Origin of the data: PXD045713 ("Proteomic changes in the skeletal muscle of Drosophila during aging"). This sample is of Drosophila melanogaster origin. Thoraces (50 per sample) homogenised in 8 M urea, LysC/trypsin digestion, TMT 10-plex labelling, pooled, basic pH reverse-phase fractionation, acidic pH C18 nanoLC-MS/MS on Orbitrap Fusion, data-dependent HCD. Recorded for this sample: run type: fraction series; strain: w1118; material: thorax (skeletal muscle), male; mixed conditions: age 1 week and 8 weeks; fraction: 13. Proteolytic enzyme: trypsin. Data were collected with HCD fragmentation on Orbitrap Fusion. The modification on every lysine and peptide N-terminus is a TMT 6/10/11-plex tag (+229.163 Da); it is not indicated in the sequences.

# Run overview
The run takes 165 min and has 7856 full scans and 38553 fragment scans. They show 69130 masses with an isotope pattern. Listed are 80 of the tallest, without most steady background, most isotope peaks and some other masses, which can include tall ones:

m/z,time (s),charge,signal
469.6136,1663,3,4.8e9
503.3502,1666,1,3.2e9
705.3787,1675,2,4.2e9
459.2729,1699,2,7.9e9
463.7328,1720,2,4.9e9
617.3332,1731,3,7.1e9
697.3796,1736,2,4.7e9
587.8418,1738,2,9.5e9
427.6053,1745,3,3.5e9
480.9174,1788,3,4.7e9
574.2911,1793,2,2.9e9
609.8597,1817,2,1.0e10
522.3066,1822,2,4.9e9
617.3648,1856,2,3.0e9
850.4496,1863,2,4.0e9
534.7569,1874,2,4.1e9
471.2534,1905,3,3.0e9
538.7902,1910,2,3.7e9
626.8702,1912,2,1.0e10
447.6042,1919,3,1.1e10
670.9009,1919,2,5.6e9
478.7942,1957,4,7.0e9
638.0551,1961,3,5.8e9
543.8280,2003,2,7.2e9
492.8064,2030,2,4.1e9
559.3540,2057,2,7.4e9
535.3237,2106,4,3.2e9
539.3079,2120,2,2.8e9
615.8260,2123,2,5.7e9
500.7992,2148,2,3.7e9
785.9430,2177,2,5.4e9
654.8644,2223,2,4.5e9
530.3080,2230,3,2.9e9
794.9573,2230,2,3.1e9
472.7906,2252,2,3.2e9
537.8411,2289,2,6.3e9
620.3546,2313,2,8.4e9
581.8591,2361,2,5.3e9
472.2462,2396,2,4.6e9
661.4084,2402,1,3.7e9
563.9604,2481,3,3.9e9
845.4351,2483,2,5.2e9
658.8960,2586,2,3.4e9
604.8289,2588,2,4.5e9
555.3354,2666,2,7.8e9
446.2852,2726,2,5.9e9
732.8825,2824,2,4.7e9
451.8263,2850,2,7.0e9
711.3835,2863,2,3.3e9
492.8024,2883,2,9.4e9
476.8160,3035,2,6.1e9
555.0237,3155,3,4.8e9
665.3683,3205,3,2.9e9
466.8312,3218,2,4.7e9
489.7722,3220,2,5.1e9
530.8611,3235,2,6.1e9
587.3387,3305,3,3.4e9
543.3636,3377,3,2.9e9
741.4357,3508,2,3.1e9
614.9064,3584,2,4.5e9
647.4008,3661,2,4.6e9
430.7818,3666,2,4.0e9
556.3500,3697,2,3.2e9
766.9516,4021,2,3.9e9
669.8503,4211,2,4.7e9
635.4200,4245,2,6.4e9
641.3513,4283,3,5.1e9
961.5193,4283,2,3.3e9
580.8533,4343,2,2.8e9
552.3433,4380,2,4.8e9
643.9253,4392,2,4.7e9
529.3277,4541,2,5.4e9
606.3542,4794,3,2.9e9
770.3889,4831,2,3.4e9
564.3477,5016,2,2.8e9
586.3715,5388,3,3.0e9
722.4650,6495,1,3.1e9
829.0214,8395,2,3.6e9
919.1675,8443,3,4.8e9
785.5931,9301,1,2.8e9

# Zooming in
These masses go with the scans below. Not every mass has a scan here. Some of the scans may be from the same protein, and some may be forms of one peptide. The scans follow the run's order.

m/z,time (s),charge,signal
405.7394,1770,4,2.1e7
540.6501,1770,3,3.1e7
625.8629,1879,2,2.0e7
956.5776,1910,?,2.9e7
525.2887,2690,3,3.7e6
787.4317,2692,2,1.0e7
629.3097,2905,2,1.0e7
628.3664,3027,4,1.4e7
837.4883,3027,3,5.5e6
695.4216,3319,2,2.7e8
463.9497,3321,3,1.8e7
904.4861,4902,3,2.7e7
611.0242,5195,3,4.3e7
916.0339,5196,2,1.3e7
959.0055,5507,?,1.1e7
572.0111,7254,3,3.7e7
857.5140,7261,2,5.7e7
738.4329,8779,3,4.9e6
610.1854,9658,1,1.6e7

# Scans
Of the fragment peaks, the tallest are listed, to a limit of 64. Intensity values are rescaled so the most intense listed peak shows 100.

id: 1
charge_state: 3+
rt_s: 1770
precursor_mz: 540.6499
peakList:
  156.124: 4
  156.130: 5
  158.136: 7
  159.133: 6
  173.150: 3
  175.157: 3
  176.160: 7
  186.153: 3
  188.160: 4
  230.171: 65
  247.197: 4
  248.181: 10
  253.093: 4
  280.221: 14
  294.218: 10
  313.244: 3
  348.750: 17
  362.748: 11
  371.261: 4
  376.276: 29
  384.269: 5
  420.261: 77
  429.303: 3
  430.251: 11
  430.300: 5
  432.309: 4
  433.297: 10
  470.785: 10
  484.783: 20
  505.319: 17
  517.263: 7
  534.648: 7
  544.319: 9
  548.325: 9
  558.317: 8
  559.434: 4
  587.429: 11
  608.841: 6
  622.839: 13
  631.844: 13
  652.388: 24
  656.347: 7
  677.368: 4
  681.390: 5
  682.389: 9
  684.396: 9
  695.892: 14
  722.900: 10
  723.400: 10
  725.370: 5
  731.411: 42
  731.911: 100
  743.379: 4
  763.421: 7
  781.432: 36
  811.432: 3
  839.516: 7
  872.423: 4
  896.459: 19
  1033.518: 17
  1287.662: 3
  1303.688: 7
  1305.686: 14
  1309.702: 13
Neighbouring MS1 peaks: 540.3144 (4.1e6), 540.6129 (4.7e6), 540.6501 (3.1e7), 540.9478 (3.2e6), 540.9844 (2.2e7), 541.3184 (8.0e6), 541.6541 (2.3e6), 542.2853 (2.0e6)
Assignment: KHDEFEK (firm)
Explained peaks: b3++ (420.261); tag ion (230.171); y4+ (781.432); y1+ (376.276); y3+ (652.388); b4++ (484.783); y5+ (896.459); y6+ (1033.518); y2+ (505.319); b6++ (622.839); b2++ (362.748); b1+ (587.429); b1++ (294.218); b5++ (558.317); precursor-H2O+++ (534.648); b3+ (839.516); y4-H2O+ (763.421); y6++ (517.263); a1+ (559.434)

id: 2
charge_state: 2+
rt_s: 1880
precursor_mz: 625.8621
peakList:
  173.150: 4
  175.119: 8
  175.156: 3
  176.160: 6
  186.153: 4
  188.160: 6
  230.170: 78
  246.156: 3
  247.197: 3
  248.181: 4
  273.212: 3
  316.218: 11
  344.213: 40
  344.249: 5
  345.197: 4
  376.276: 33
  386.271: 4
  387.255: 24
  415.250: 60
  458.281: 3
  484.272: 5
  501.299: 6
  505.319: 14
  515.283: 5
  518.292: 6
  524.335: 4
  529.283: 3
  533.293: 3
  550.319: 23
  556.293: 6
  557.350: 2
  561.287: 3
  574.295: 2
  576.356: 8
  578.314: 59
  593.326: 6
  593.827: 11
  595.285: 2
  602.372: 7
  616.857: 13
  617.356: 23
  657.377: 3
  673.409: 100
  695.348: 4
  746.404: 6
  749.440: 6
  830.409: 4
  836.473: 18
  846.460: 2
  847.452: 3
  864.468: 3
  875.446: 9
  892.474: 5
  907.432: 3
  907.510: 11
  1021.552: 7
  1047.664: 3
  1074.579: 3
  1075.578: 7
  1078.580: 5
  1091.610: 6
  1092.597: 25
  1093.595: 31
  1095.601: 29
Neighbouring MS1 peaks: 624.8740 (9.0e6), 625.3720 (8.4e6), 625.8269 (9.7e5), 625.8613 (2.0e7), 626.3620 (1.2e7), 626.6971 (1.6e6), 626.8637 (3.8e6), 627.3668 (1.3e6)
Assignment: NAYPAEK (firm)
Explained peaks: y4+ (673.409); tag ion (230.170); b2+ (415.250); b3+ (578.314); b1+ (344.213); y1+ (376.276); a2+ (387.255); a3+ (550.319); y5+ (836.473); y2+ (505.319); precursor-H2O++ (616.857); y6+ (907.510); a1+ (316.218); b6+ (875.446); y3+ (576.356); b5+ (746.404); a6+ (847.452); b3-NH3+ (561.287)

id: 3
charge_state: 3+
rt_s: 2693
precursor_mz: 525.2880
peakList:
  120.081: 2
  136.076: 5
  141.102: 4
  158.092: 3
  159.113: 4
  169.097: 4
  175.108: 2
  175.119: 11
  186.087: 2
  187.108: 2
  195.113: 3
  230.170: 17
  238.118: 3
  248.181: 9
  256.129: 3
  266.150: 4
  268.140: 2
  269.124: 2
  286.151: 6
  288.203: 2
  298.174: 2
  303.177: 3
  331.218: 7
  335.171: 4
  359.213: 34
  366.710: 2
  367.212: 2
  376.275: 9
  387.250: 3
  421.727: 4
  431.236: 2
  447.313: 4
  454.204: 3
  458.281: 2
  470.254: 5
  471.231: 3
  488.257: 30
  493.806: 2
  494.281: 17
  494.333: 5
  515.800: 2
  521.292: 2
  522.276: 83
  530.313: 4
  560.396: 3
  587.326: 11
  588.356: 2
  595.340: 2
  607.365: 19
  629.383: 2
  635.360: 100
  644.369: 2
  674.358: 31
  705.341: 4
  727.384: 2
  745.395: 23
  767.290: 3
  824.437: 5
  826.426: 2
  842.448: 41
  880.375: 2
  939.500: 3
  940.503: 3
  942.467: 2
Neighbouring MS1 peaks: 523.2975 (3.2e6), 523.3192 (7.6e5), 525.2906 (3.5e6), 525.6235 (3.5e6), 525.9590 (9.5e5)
Assignment: EYLPPASVGQQR (firm)
Explained peaks: b3+ (635.360); b2+ (522.276); y8+ (842.448); b1+ (359.213); y6+ (674.358); y4+ (488.257); y7+ (745.395); a3+ (607.365); a2+ (494.281); tag ion (230.170); y1+ (175.119); y5+ (587.326); a1+ (331.218); y2-NH3+ (286.151); y9++ (470.254); immonium Y (136.076); y8-H2O+ (824.437); int(SV-CO) (159.113); int(PA) (169.097); int(PPA) (266.150); y8++ (421.727); int(PA-CO) (141.102); y1-NH3+ (158.092); int(PAS) (256.129); y4-NH3+ (471.231); y2+ (303.177); int(PP) (195.113); y9+ (939.500); int(PAS-H2O) (238.118); int(GQ) (186.087); y7-H2O+ (727.384); y3+ (431.236); int(SV) (187.108)

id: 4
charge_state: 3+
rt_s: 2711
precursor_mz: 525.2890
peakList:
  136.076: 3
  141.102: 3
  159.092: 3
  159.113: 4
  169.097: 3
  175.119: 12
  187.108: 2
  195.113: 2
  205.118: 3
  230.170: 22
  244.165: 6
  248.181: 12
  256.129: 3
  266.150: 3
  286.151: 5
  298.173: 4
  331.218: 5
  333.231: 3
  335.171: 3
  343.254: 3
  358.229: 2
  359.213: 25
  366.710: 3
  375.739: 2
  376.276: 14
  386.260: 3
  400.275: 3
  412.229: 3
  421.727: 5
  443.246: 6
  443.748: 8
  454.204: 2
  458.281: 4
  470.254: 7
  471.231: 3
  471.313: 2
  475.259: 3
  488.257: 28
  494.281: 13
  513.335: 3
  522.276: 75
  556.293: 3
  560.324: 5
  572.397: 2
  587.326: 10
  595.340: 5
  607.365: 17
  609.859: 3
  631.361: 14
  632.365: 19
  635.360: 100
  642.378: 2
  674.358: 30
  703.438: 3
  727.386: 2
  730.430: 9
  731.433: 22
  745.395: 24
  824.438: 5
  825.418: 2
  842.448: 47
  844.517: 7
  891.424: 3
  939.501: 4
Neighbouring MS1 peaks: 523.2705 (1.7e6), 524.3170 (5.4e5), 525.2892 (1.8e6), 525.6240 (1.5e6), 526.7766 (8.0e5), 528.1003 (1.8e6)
The same precursor as scan 3 and at about the same time. The peaks in common include scan 3's y4+, y5+, y6+, y7+, y8+, y8++, y9+ and y9++.
Assignment: EYLPPASVGQQR (firm)
Explained peaks: b3+ (635.360); b2+ (522.276); y8+ (842.448); y6+ (674.358); y4+ (488.257); b1+ (359.213); y7+ (745.395); tag ion (230.170); a3+ (607.365); a2+ (494.281); y1+ (175.119); y5+ (587.326); y9++ (470.254); y8-H2O+ (824.438); y2-NH3+ (286.151); a1+ (331.218); y8++ (421.727); y9+ (939.501); int(SV-CO) (159.113); immonium Y (136.076); int(PA) (169.097); int(PPA) (266.150); int(PA-CO) (141.102); y4-NH3+ (471.231); int(PAS) (256.129); y7-H2O+ (727.386); y8-NH3+ (825.418); int(SV) (187.108); int(PP) (195.113)

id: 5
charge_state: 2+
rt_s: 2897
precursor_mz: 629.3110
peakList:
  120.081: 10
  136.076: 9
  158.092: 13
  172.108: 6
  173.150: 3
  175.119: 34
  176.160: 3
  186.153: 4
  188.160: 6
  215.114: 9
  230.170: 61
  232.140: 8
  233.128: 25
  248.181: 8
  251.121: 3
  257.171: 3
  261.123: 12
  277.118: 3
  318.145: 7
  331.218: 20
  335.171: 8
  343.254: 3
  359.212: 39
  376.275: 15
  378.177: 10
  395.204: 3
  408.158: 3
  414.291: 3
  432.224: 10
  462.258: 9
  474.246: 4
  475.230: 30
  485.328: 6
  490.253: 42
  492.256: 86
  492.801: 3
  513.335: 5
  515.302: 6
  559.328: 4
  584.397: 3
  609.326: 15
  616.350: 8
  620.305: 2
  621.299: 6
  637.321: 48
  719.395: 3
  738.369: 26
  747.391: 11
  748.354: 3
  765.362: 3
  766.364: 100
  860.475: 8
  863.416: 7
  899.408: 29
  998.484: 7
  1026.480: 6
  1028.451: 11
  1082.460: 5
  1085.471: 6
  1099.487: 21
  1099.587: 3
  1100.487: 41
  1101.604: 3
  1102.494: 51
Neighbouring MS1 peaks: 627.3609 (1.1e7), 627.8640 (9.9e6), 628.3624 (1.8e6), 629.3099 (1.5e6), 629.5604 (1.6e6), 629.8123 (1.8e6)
Assignment: EMFEPYGR (firm)
Explained peaks: b4+ (766.364); y4+ (492.256); tag ion (230.170); b3+ (637.321); b2+ (490.253); b1+ (359.212); y1+ (175.119); y4-NH3+ (475.230); y7+ (899.408); a4+ (738.369); int(PY-CO) (233.128); a1+ (331.218); a3+ (609.326); y1-NH3+ (158.092); int(PY) (261.123); immonium F (120.081); y3-NH3+ (378.177); y2-NH3+ (215.114); a2+ (462.258); immonium Y (136.076); y2+ (232.140); b5+ (863.416); a6+ (998.484); int(PYG) (318.145); y5+ (621.299); b6+ (1026.480); y4-H2O+ (474.246); int(FE) (277.118); int(MFE) (408.158); y3+ (395.204); b4-H2O+ (748.354); precursor-H2O++ (620.305)

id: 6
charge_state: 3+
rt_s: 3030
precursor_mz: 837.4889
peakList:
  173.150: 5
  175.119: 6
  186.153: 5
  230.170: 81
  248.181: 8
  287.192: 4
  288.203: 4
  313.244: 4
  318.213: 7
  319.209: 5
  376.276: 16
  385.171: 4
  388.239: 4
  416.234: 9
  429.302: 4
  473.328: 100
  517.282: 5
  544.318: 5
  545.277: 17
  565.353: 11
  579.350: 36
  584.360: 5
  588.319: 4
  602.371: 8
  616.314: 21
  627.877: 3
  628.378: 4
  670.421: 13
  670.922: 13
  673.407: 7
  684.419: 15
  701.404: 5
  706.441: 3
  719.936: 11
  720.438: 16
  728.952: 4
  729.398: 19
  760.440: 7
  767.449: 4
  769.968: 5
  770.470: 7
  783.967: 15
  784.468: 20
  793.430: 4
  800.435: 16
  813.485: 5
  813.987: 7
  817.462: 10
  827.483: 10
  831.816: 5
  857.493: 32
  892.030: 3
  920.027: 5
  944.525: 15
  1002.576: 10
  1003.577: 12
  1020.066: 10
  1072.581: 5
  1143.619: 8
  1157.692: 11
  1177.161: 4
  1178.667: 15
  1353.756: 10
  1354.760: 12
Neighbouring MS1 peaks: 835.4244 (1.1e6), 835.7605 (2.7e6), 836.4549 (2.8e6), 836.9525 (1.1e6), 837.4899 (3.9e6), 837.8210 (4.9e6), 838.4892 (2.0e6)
Assignment: GEEAIAKPIAQSPSAEPK (firm)
Explained peaks: y2+ (473.328); tag ion (230.170); b7++ (579.350); y6+ (857.493); b4+ (616.314); b11++ M+1 (784.468); b5+ (729.398); b3+ (545.277); y1+ (376.276); b6+ (800.435); b10++ M+1 (720.438); b11++ (783.967); b9++ (684.419); y7+ (944.525); y11+ M+1 (1354.760); b7+ (1157.692); b10++ (719.936); b12++ (827.483); y11+ (1353.756); b2+ (416.234); y3+ (602.371); y9+ (1143.619); y4+ (673.407); y5+ (760.440); a5+ (701.404); precursor-NH3+++ (831.816); y3-H2O+ (584.360); y8+ (1072.581); a3+ (517.282); a2+ (388.239); int(PSAE) (385.171); b1+ (287.192); int(AK) (429.302); a4+ (588.319); b8++ M+1 (628.378); b8++ (627.877)

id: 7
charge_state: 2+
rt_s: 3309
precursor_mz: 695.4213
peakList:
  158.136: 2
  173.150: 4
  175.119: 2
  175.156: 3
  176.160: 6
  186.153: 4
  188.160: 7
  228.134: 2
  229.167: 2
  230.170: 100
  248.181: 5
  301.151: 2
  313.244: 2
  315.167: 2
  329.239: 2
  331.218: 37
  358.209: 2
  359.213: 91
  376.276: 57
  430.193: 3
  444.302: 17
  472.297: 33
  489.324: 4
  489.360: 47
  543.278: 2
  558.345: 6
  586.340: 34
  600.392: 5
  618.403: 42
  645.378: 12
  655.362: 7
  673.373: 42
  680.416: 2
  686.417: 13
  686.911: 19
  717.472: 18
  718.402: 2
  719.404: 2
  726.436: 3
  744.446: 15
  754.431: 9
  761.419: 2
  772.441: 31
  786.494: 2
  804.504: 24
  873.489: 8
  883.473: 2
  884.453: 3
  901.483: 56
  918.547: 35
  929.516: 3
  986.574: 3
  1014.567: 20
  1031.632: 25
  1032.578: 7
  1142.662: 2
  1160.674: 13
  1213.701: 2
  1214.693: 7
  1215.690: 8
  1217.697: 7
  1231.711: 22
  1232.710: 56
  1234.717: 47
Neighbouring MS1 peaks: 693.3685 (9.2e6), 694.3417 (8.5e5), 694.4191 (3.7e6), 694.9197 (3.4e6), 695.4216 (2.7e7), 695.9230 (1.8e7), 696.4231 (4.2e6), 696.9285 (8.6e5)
Assignment: EINSVELK (firm)
Explained peaks: tag ion (230.170); b1+ (359.213); y1+ (376.276); b6+ (901.483); y2+ (489.360); b4+ (673.373); y3+ (618.403); a1+ (331.218); y6+ (918.547); b3+ (586.340); b2+ (472.297); b5+ (772.441); y7+ (1031.632); y5+ (804.504); b7+ (1014.567); precursor-NH3++ (686.911); y4+ (717.472); a2+ (444.302); a5+ (744.446); precursor-H2O++ (686.417); a4+ (645.378); b5-H2O+ (754.431); a6+ (873.489); b4-H2O+ (655.362); a3+ (558.345); y3-H2O+ (600.392); int(NSVE) (430.193); a7+ (986.574); b6-NH3+ (884.453); int(NSV) (301.151); int(INS) (315.167); int(IN) (228.134); b6-H2O+ (883.473); y5-H2O+ (786.494)

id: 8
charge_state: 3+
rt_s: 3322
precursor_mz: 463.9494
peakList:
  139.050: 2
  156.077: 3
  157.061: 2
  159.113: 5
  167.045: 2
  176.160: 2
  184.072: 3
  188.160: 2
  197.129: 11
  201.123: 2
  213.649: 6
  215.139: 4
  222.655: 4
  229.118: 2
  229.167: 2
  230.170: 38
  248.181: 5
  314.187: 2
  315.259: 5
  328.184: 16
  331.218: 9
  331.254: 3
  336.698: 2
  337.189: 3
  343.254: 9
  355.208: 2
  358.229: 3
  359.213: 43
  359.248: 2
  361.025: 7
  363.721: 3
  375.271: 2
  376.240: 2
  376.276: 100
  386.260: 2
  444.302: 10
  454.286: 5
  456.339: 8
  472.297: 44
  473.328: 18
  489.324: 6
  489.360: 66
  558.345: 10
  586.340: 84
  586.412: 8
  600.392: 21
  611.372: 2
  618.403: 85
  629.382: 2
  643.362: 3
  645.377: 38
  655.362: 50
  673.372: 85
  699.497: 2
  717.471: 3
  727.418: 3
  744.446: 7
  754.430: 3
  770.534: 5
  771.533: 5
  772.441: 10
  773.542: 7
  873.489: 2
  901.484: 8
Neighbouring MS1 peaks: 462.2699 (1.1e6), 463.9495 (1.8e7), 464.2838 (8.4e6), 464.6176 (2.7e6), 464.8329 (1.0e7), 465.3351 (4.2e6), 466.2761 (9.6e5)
The same neutral mass as scan 7, at another charge and at about the same time. Shared peaks include that scan's b3+, b4+, b5+, b6+, y1+, y2+, y3+ and y4+.
Assignment: EINSVELK (firm)
Explained peaks: y1+ (376.276); y3+ (618.403); b4+ (673.372); b3+ (586.340); y2+ (489.360); b4-H2O+ (655.362); b2+ (472.297); b1+ (359.213); tag ion (230.170); a4+ (645.377); y3-H2O+ (600.392); a2+ (444.302); a3+ (558.345); b5+ (772.441); a1+ (331.218); b6+ (901.484); a5+ (744.446); b2-H2O+ (454.286); b5-H2O+ (754.430); y4+ (717.471); y1-NH3+ (359.248); int(VE-CO) (201.123); a6+ (873.489); int(VE) (229.118)

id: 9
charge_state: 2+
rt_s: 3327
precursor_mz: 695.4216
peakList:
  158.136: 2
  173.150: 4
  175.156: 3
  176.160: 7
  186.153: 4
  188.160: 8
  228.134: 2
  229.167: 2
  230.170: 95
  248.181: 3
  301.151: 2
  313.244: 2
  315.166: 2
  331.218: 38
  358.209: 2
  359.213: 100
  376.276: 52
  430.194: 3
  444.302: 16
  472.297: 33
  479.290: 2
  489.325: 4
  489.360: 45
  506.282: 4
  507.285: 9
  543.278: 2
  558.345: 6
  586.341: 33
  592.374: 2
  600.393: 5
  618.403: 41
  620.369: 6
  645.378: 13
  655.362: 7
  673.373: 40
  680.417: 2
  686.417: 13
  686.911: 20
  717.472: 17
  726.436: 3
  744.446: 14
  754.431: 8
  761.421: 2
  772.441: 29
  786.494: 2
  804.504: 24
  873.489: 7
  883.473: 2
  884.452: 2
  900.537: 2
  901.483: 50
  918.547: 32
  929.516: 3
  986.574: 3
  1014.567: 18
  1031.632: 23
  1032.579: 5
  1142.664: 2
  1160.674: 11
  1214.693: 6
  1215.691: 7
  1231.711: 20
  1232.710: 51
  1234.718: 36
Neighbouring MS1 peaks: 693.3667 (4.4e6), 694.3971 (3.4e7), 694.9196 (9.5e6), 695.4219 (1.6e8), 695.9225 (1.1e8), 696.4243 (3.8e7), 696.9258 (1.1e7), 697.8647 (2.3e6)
Same precursor as scan 7 and at about the same time. Shared peaks include scan 7's b7+, y1+, y2+, y3+, y4+, y5+, y6+ and y7+.
Assignment: EINSVELK (firm)
Explained peaks: b1+ (359.213); tag ion (230.170); y1+ (376.276); b6+ (901.483); y2+ (489.360); y3+ (618.403); b4+ (673.373); a1+ (331.218); b2+ (472.297); b3+ (586.341); y6+ (918.547); b5+ (772.441); y5+ (804.504); y7+ (1031.632); precursor-NH3++ (686.911); b7+ (1014.567); y4+ (717.472); a2+ (444.302); a5+ (744.446); a4+ (645.378); precursor-H2O++ (686.417); b5-H2O+ (754.431); a6+ (873.489); b4-H2O+ (655.362); a3+ (558.345); y3-H2O+ (600.393); a7+ (986.574); int(NSVE) (430.194); int(INS) (315.166); y5-H2O+ (786.494); b6-NH3+ (884.452); int(NSV) (301.151); int(IN) (228.134); y6-H2O+ (900.537); b6-H2O+ (883.473)

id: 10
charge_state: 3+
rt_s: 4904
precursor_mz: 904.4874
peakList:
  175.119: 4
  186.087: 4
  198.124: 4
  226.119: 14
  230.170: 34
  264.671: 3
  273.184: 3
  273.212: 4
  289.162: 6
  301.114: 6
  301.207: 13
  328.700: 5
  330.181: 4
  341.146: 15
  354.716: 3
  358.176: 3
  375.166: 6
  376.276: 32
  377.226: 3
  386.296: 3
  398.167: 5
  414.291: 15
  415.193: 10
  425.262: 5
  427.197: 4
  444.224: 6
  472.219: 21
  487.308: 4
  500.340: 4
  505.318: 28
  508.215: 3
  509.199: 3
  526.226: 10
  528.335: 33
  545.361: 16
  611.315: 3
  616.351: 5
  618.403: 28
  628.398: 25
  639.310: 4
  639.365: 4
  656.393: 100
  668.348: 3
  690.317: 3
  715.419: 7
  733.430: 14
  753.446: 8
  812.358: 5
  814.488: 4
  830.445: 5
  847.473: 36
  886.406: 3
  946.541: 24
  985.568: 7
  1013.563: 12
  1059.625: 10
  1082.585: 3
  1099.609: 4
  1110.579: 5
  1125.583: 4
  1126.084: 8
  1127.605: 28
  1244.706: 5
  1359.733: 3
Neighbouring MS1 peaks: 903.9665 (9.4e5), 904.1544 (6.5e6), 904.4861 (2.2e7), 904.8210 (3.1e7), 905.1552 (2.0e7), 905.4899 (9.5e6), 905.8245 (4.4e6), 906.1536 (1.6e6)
Assignment: ALNQPPYNPQDGQLVNDIEK (firm)
Explained peaks: b4+ (656.393); y5+ (847.473); tag ion (230.170); b3+ (528.335); y1+ (376.276); y2+ (505.318); y3+ (618.403); b8+ (1127.605); a4+ (628.398); y6+ (946.541); int(PPYN) (472.219); int(PQD) (341.146); b2+ (414.291); y4+ (733.430); int(QP) (226.119); b1+ (301.207); b7+ (1013.563); int(PQDGQ) (526.226); y7+ (1059.625); b5+ (753.446); y4-H2O+ (715.419); a7+ (985.568); int(PYN) (375.166); int(QDG) (301.114); int(PQDG) (398.167); y5-NH3+ (830.445); y9+ (1244.706); b8-NH3+ (1110.579); a1+ (273.212); a8+ (1099.609); y2-H2O+ (487.308); b4-NH3+ (639.365); int(QP-CO) (198.124); int(GQ) (186.087); int(PQDGQL) (639.310); a3+ (500.340); a2+ (386.296); int(PPY) (358.176); y10+ (1359.733)

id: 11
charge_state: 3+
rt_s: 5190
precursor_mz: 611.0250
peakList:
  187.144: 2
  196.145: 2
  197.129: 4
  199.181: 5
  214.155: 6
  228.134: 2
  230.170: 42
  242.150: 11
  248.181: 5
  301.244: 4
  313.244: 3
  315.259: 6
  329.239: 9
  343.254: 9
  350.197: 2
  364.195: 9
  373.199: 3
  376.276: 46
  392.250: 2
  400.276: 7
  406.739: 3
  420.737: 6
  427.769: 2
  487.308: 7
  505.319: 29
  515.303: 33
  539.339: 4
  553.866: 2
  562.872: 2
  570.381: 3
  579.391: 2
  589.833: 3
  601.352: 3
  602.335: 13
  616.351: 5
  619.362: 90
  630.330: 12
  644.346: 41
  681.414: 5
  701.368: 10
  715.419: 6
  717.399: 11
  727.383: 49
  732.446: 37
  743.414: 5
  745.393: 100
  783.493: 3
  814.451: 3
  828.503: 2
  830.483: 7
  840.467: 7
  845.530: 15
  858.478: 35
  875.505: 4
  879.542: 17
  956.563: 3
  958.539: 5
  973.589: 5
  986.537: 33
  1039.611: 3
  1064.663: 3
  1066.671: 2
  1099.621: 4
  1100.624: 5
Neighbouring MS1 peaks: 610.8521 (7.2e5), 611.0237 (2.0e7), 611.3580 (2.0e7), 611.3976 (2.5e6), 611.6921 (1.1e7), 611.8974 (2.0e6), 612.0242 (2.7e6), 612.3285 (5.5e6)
Assignment: VADETIQLINEK (firm)
Explained peaks: b5+ (745.393); y3+ (619.362); b5-H2O+ (727.383); y1+ (376.276); tag ion (230.170); b4+ (644.346); y4+ (732.446); b6+ (858.478); b7+ (986.537); b3+ (515.303); y2+ (505.319); y5+ (845.530); y3-NH3+ (602.335); int(IQ) (242.150); a5+ (717.399); b1+ (329.239); b6-H2O+ (840.467); b2+ (400.276); a3+ (487.308); a6+ (830.483); int(IQ-CO) (214.155); y4-NH3+ (715.419); b8+ M+1 (1100.624); a4+ (616.351); a7+ (958.539); y6+ (973.589); b8+ (1099.621); a1+ (301.244); y6-NH3+ (956.563); y3-H2O+ (601.352); int(IN) (228.134); y5-NH3+ (828.503)

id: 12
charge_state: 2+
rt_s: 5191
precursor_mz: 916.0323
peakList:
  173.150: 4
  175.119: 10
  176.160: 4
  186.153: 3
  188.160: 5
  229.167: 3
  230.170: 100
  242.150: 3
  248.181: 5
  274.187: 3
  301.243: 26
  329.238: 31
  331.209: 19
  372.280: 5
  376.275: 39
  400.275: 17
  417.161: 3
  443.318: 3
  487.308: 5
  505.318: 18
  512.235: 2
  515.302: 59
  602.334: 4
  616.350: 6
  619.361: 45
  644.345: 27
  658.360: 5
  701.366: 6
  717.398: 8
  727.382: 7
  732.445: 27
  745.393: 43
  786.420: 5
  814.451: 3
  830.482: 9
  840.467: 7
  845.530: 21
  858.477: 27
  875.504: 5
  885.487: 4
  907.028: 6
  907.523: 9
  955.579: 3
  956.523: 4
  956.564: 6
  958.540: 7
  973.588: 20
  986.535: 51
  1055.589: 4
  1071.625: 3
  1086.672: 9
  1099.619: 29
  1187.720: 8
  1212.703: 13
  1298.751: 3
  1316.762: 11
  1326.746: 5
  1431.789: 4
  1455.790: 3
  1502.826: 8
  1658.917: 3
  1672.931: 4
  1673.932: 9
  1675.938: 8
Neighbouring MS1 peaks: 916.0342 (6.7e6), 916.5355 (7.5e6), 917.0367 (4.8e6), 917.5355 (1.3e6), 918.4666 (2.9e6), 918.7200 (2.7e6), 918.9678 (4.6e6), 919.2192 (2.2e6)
The same neutral mass as scan 11, in a different charge state and at about the same time. The peaks in common include scan 11's b7+, b8+, y1+, y2+, y3+, y4+, y5+ and y6+.
Assignment: VADETIQLINEK (firm)
Explained peaks: tag ion (230.170); b3+ (515.302); b7+ (986.535); y3+ (619.361); b5+ (745.393); y1+ (376.275); b1+ (329.238); b8+ (1099.619); y4+ (732.445); b4+ (644.345); b6+ (858.477); a1+ (301.243); y5+ (845.530); y6+ (973.588); y2+ (505.318); b2+ (400.275); b9+ (1212.703); y9+ (1316.762); precursor-NH3++ (907.523); a6+ (830.482); y7+ (1086.672); y11+ (1502.826); a5+ (717.398); y8+ (1187.720); a7+ (958.540); b5-H2O+ (727.382); b6-H2O+ (840.467); a4+ (616.350); precursor-H2O++ (907.028); y6-NH3+ (956.564); a3+ (487.308); b10+ (1326.746); a2+ (372.280); y10+ (1431.789); y3-NH3+ (602.334); b11+ (1455.790); a8+ (1071.625); int(IQ) (242.150); y9-H2O+ (1298.751); int(ADET) (417.161); y6-H2O+ (955.579)

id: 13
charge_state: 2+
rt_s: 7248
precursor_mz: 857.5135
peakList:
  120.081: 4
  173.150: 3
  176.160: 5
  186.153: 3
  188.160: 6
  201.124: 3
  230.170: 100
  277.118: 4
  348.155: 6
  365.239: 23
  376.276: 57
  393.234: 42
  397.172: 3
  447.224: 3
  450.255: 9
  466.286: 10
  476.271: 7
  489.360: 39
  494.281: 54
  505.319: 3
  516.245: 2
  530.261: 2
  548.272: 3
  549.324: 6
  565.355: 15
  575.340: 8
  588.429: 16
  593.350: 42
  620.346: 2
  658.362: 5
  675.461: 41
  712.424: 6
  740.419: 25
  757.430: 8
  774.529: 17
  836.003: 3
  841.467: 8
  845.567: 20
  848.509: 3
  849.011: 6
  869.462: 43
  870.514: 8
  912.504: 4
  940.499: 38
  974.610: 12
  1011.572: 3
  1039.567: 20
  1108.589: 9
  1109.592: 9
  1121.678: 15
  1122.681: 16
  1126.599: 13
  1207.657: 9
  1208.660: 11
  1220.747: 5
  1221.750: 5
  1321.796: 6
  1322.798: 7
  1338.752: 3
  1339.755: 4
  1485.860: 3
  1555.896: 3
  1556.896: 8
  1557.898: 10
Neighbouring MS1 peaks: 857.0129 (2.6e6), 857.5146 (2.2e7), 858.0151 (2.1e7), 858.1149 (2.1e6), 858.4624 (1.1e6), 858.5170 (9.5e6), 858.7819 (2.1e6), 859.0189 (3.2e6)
Assignment: YTVFEAVSVLK (firm)
Explained peaks: tag ion (230.170); y1+ (376.276); b2+ (494.281); b5+ (869.462); b3+ (593.350); b1+ (393.234); y4+ (675.461); y2+ (489.360); b6+ (940.499); b4+ (740.419); a1+ (365.239); b7+ (1039.567); y6+ (845.567); y5+ (774.529); y3+ (588.429); y8+ M+1 (1122.681); y8+ (1121.678); a3+ (565.355); b8+ (1126.599); y7+ (974.610); b9-H2O+ M+1 (1208.660); a2+ (466.286); b8-H2O+ M+1 (1109.592); b8-H2O+ (1108.589); b9-H2O+ (1207.657); a5+ (841.467); b3-H2O+ (575.340); b2-H2O+ (476.271); y10+ M+1 (1322.798); a4+ (712.424); int(FEA) (348.155); y10+ (1321.796); y9+ M+1 (1221.750); y9+ (1220.747); int(FE) (277.118); immonium F (120.081); b10+ M+1 (1339.755); a6+ (912.504); a7+ (1011.572); int(VFEA) (447.224); b10+ (1338.752); precursor-H2O++ (848.509); int(TV) (201.124)
Apparently also in the isolation window: GIEEVIPSETVQMFYDEK (3+, m/z 858.11): y2+ (505.319); y3+ (620.346); b4+ (658.362); b5+ (757.430); b6+ (870.514)

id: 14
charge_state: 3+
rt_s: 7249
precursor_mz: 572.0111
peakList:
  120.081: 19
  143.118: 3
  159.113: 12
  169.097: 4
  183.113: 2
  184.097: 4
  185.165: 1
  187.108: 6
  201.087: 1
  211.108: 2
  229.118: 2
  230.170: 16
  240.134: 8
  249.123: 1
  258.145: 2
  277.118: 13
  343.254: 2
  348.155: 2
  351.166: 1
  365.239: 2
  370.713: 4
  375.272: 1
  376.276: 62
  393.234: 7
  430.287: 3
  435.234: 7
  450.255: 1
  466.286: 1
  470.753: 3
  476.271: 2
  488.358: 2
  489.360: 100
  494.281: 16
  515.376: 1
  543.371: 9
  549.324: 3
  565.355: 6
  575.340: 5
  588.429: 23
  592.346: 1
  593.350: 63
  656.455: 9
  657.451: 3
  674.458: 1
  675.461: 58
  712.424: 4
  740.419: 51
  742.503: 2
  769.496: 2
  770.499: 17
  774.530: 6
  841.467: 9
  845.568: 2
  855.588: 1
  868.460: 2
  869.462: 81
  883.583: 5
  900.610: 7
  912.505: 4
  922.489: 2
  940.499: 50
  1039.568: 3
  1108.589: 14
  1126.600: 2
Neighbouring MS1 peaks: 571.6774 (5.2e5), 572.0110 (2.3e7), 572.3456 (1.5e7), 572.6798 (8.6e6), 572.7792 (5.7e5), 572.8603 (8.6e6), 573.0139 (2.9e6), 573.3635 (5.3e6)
The same neutral mass as scan 13, in a different charge state and at about the same time. Shared peaks include that scan's b7+, b8+, y1+, y2+, y3+, y4+, y5+ and y6+.
Assignment: YTVFEAVSVLK (firm)
Explained peaks: y2+ (489.360); b5+ (869.462); b3+ (593.350); y1+ (376.276); y4+ (675.461); b4+ (740.419); b6+ (940.499); y3+ (588.429); immonium F (120.081); b2+ (494.281); tag ion (230.170); b8-H2O+ (1108.589); int(FE) (277.118); int(VS-CO) (159.113); a5+ (841.467); int(AVS-H2O) (240.134); b1+ (393.234); y5+ (774.530); int(VS) (187.108); a3+ (565.355); b3-H2O+ (575.340); a6+ (912.505); a4+ (712.424); int(VS-H2O) (169.097); b7+ (1039.568); y4-H2O+ (657.451); y6+ (845.568); b8+ (1126.600); a1+ (365.239); b2-H2O+ (476.271); int(AVS) (258.145); b6-H2O+ (922.489); int(FEA) (348.155); int(FE-CO) (249.123); a2+ (466.286); int(EA) (201.087)

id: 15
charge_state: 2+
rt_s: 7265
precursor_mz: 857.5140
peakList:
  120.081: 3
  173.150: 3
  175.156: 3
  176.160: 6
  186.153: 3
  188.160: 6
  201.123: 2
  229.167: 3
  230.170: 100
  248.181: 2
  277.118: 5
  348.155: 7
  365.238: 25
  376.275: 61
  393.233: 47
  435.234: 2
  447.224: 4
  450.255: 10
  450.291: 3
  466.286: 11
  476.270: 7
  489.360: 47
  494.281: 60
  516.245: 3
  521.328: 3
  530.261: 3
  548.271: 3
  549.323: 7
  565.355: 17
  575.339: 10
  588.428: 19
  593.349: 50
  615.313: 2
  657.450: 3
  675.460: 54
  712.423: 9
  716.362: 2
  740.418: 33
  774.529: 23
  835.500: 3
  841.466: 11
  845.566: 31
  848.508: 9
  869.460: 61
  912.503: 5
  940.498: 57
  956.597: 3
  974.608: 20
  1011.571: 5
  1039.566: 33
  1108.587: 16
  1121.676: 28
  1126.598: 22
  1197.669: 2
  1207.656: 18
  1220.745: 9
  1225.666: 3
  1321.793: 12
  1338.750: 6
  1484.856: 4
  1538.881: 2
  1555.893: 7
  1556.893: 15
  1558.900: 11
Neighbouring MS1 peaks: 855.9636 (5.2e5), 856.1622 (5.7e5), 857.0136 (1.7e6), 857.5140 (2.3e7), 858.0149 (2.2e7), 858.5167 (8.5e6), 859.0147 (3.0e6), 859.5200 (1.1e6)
The same precursor as scan 13 and at about the same time. Recurring here: scan 13's y3+, y4+, y5+, y6+, y7+, y8+, y9+ and y10+.
Assignment: YTVFEAVSVLK (firm)
Explained peaks: tag ion (230.170); y1+ (376.275); b5+ (869.460); b2+ (494.281); b6+ (940.498); y4+ (675.460); b3+ (593.349); y2+ (489.360); b1+ (393.233); b4+ (740.418); b7+ (1039.566); y6+ (845.566); y8+ (1121.676); a1+ (365.238); y5+ (774.529); b8+ (1126.598); y7+ (974.608); y3+ (588.428); b9-H2O+ (1207.656); a3+ (565.355); b8-H2O+ (1108.587); y10+ (1321.793); a2+ (466.286); a5+ (841.466); b3-H2O+ (575.339); y9+ (1220.745); precursor-H2O++ (848.508); a4+ (712.423); b2-H2O+ (476.270); int(FEA) (348.155); b10+ (1338.750); int(FE) (277.118); a6+ (912.503); a7+ (1011.571); int(VFEA) (447.224); y7-H2O+ (956.597); b9+ (1225.666); immonium F (120.081); y4-H2O+ (657.450); int(TV) (201.123); a9+ (1197.669)

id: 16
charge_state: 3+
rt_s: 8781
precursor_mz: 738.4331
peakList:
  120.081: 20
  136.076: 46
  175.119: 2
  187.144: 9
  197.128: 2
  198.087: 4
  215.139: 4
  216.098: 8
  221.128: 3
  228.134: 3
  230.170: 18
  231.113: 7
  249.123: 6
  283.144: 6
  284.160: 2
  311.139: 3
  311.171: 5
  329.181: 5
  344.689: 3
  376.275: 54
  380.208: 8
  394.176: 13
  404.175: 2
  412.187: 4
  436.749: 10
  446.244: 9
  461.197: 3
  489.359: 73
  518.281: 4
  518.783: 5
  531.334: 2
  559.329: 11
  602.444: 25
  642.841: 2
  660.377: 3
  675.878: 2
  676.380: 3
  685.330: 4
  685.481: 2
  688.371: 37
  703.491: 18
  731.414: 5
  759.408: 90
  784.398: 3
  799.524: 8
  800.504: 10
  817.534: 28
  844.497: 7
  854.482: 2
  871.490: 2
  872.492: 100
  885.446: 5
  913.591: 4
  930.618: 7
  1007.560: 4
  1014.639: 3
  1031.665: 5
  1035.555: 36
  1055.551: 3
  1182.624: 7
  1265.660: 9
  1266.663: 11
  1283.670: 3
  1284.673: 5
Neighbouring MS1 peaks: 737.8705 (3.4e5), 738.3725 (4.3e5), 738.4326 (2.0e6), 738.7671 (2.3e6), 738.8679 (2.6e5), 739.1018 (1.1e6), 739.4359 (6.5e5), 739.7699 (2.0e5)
Assignment: SEIEALYFTINTLLK (firm)
Explained peaks: b6+ (872.492); b5+ (759.408); y2+ (489.359); y1+ (376.275); immonium Y (136.076); b4+ (688.371); b7+ (1035.555); y5+ (817.534); y3+ (602.444); immonium F (120.081); y4+ (703.491); tag ion (230.170); int(YFT-H2O) (394.176); b9-H2O+ M+1 (1266.663); b3+ (559.329); y5-NH3+ (800.504); b2+ (446.244); b9-H2O+ (1265.660); int(TI-CO) (187.144); int(NT) (216.098); y5-H2O+ (799.524); a6+ (844.497); b8+ (1182.624); int(FT-H2O) (231.113); y6+ (930.618); int(YF-CO) (283.144); int(FT) (249.123); a5+ (731.414); int(TIN) (329.181); int(TIN-H2O) (311.171); y7+ (1031.665); a7+ (1007.560); int(NT-H2O) (198.087); y6-NH3+ (913.591); int(TI) (215.139); int(YFT) (412.187); int(YF) (311.139); int(FT-CO) (221.128); y7-NH3+ (1014.639); b9+ (1283.670); a4+ (660.377); int(IN) (228.134); b6-H2O+ (854.482); y4-H2O+ (685.481); a3+ (531.334); int(TI-H2O) (197.128)

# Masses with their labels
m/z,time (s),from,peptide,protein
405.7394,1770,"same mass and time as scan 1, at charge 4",KHDEFEK,kst
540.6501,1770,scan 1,KHDEFEK,kst
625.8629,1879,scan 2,NAYPAEK,kst
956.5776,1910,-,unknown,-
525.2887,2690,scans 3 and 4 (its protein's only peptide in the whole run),EYLPPASVGQQR,MIP08801p (C0PVA5) (rests on one peptide)
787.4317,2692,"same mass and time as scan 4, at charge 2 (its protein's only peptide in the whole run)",EYLPPASVGQQR,MIP08801p (C0PVA5) (rests on one peptide)
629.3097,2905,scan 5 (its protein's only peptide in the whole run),EMFEPYGR,LD36772p (Q9W158) (rests on one peptide)
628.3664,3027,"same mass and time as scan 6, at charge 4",GEEAIAKPIAQSPSAEPK,bnb
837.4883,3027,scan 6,GEEAIAKPIAQSPSAEPK,bnb
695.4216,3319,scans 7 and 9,EINSVELK,bnb
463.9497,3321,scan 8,EINSVELK,bnb
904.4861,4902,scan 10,ALNQPPYNPQDGQLVNDIEK,kst
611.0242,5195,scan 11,VADETIQLINEK,kst
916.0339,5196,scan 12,VADETIQLINEK,kst
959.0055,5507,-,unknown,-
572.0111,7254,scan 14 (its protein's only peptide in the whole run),YTVFEAVSVLK,Sccpdh2 (rests on one peptide)
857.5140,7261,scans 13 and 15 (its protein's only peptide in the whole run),YTVFEAVSVLK,Sccpdh2 (rests on one peptide)
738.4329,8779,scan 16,SEIEALYFTINTLLK,kst
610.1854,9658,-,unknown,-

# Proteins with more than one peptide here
- Scans 1, 2, 10, 11, 12 and 16: 5 peptides of Karst, isoform E (kst, A8JNJ6). These scans cover residues 385-419, 1199-1205, 2766-2772 and 3366-3377 of its 4337 residues.
- Scans 6, 7, 8 and 9: 2 peptides of Protein bangles and beads (bnb, P29746). These scans cover residues 94-101 and 393-410 of its 442 residues.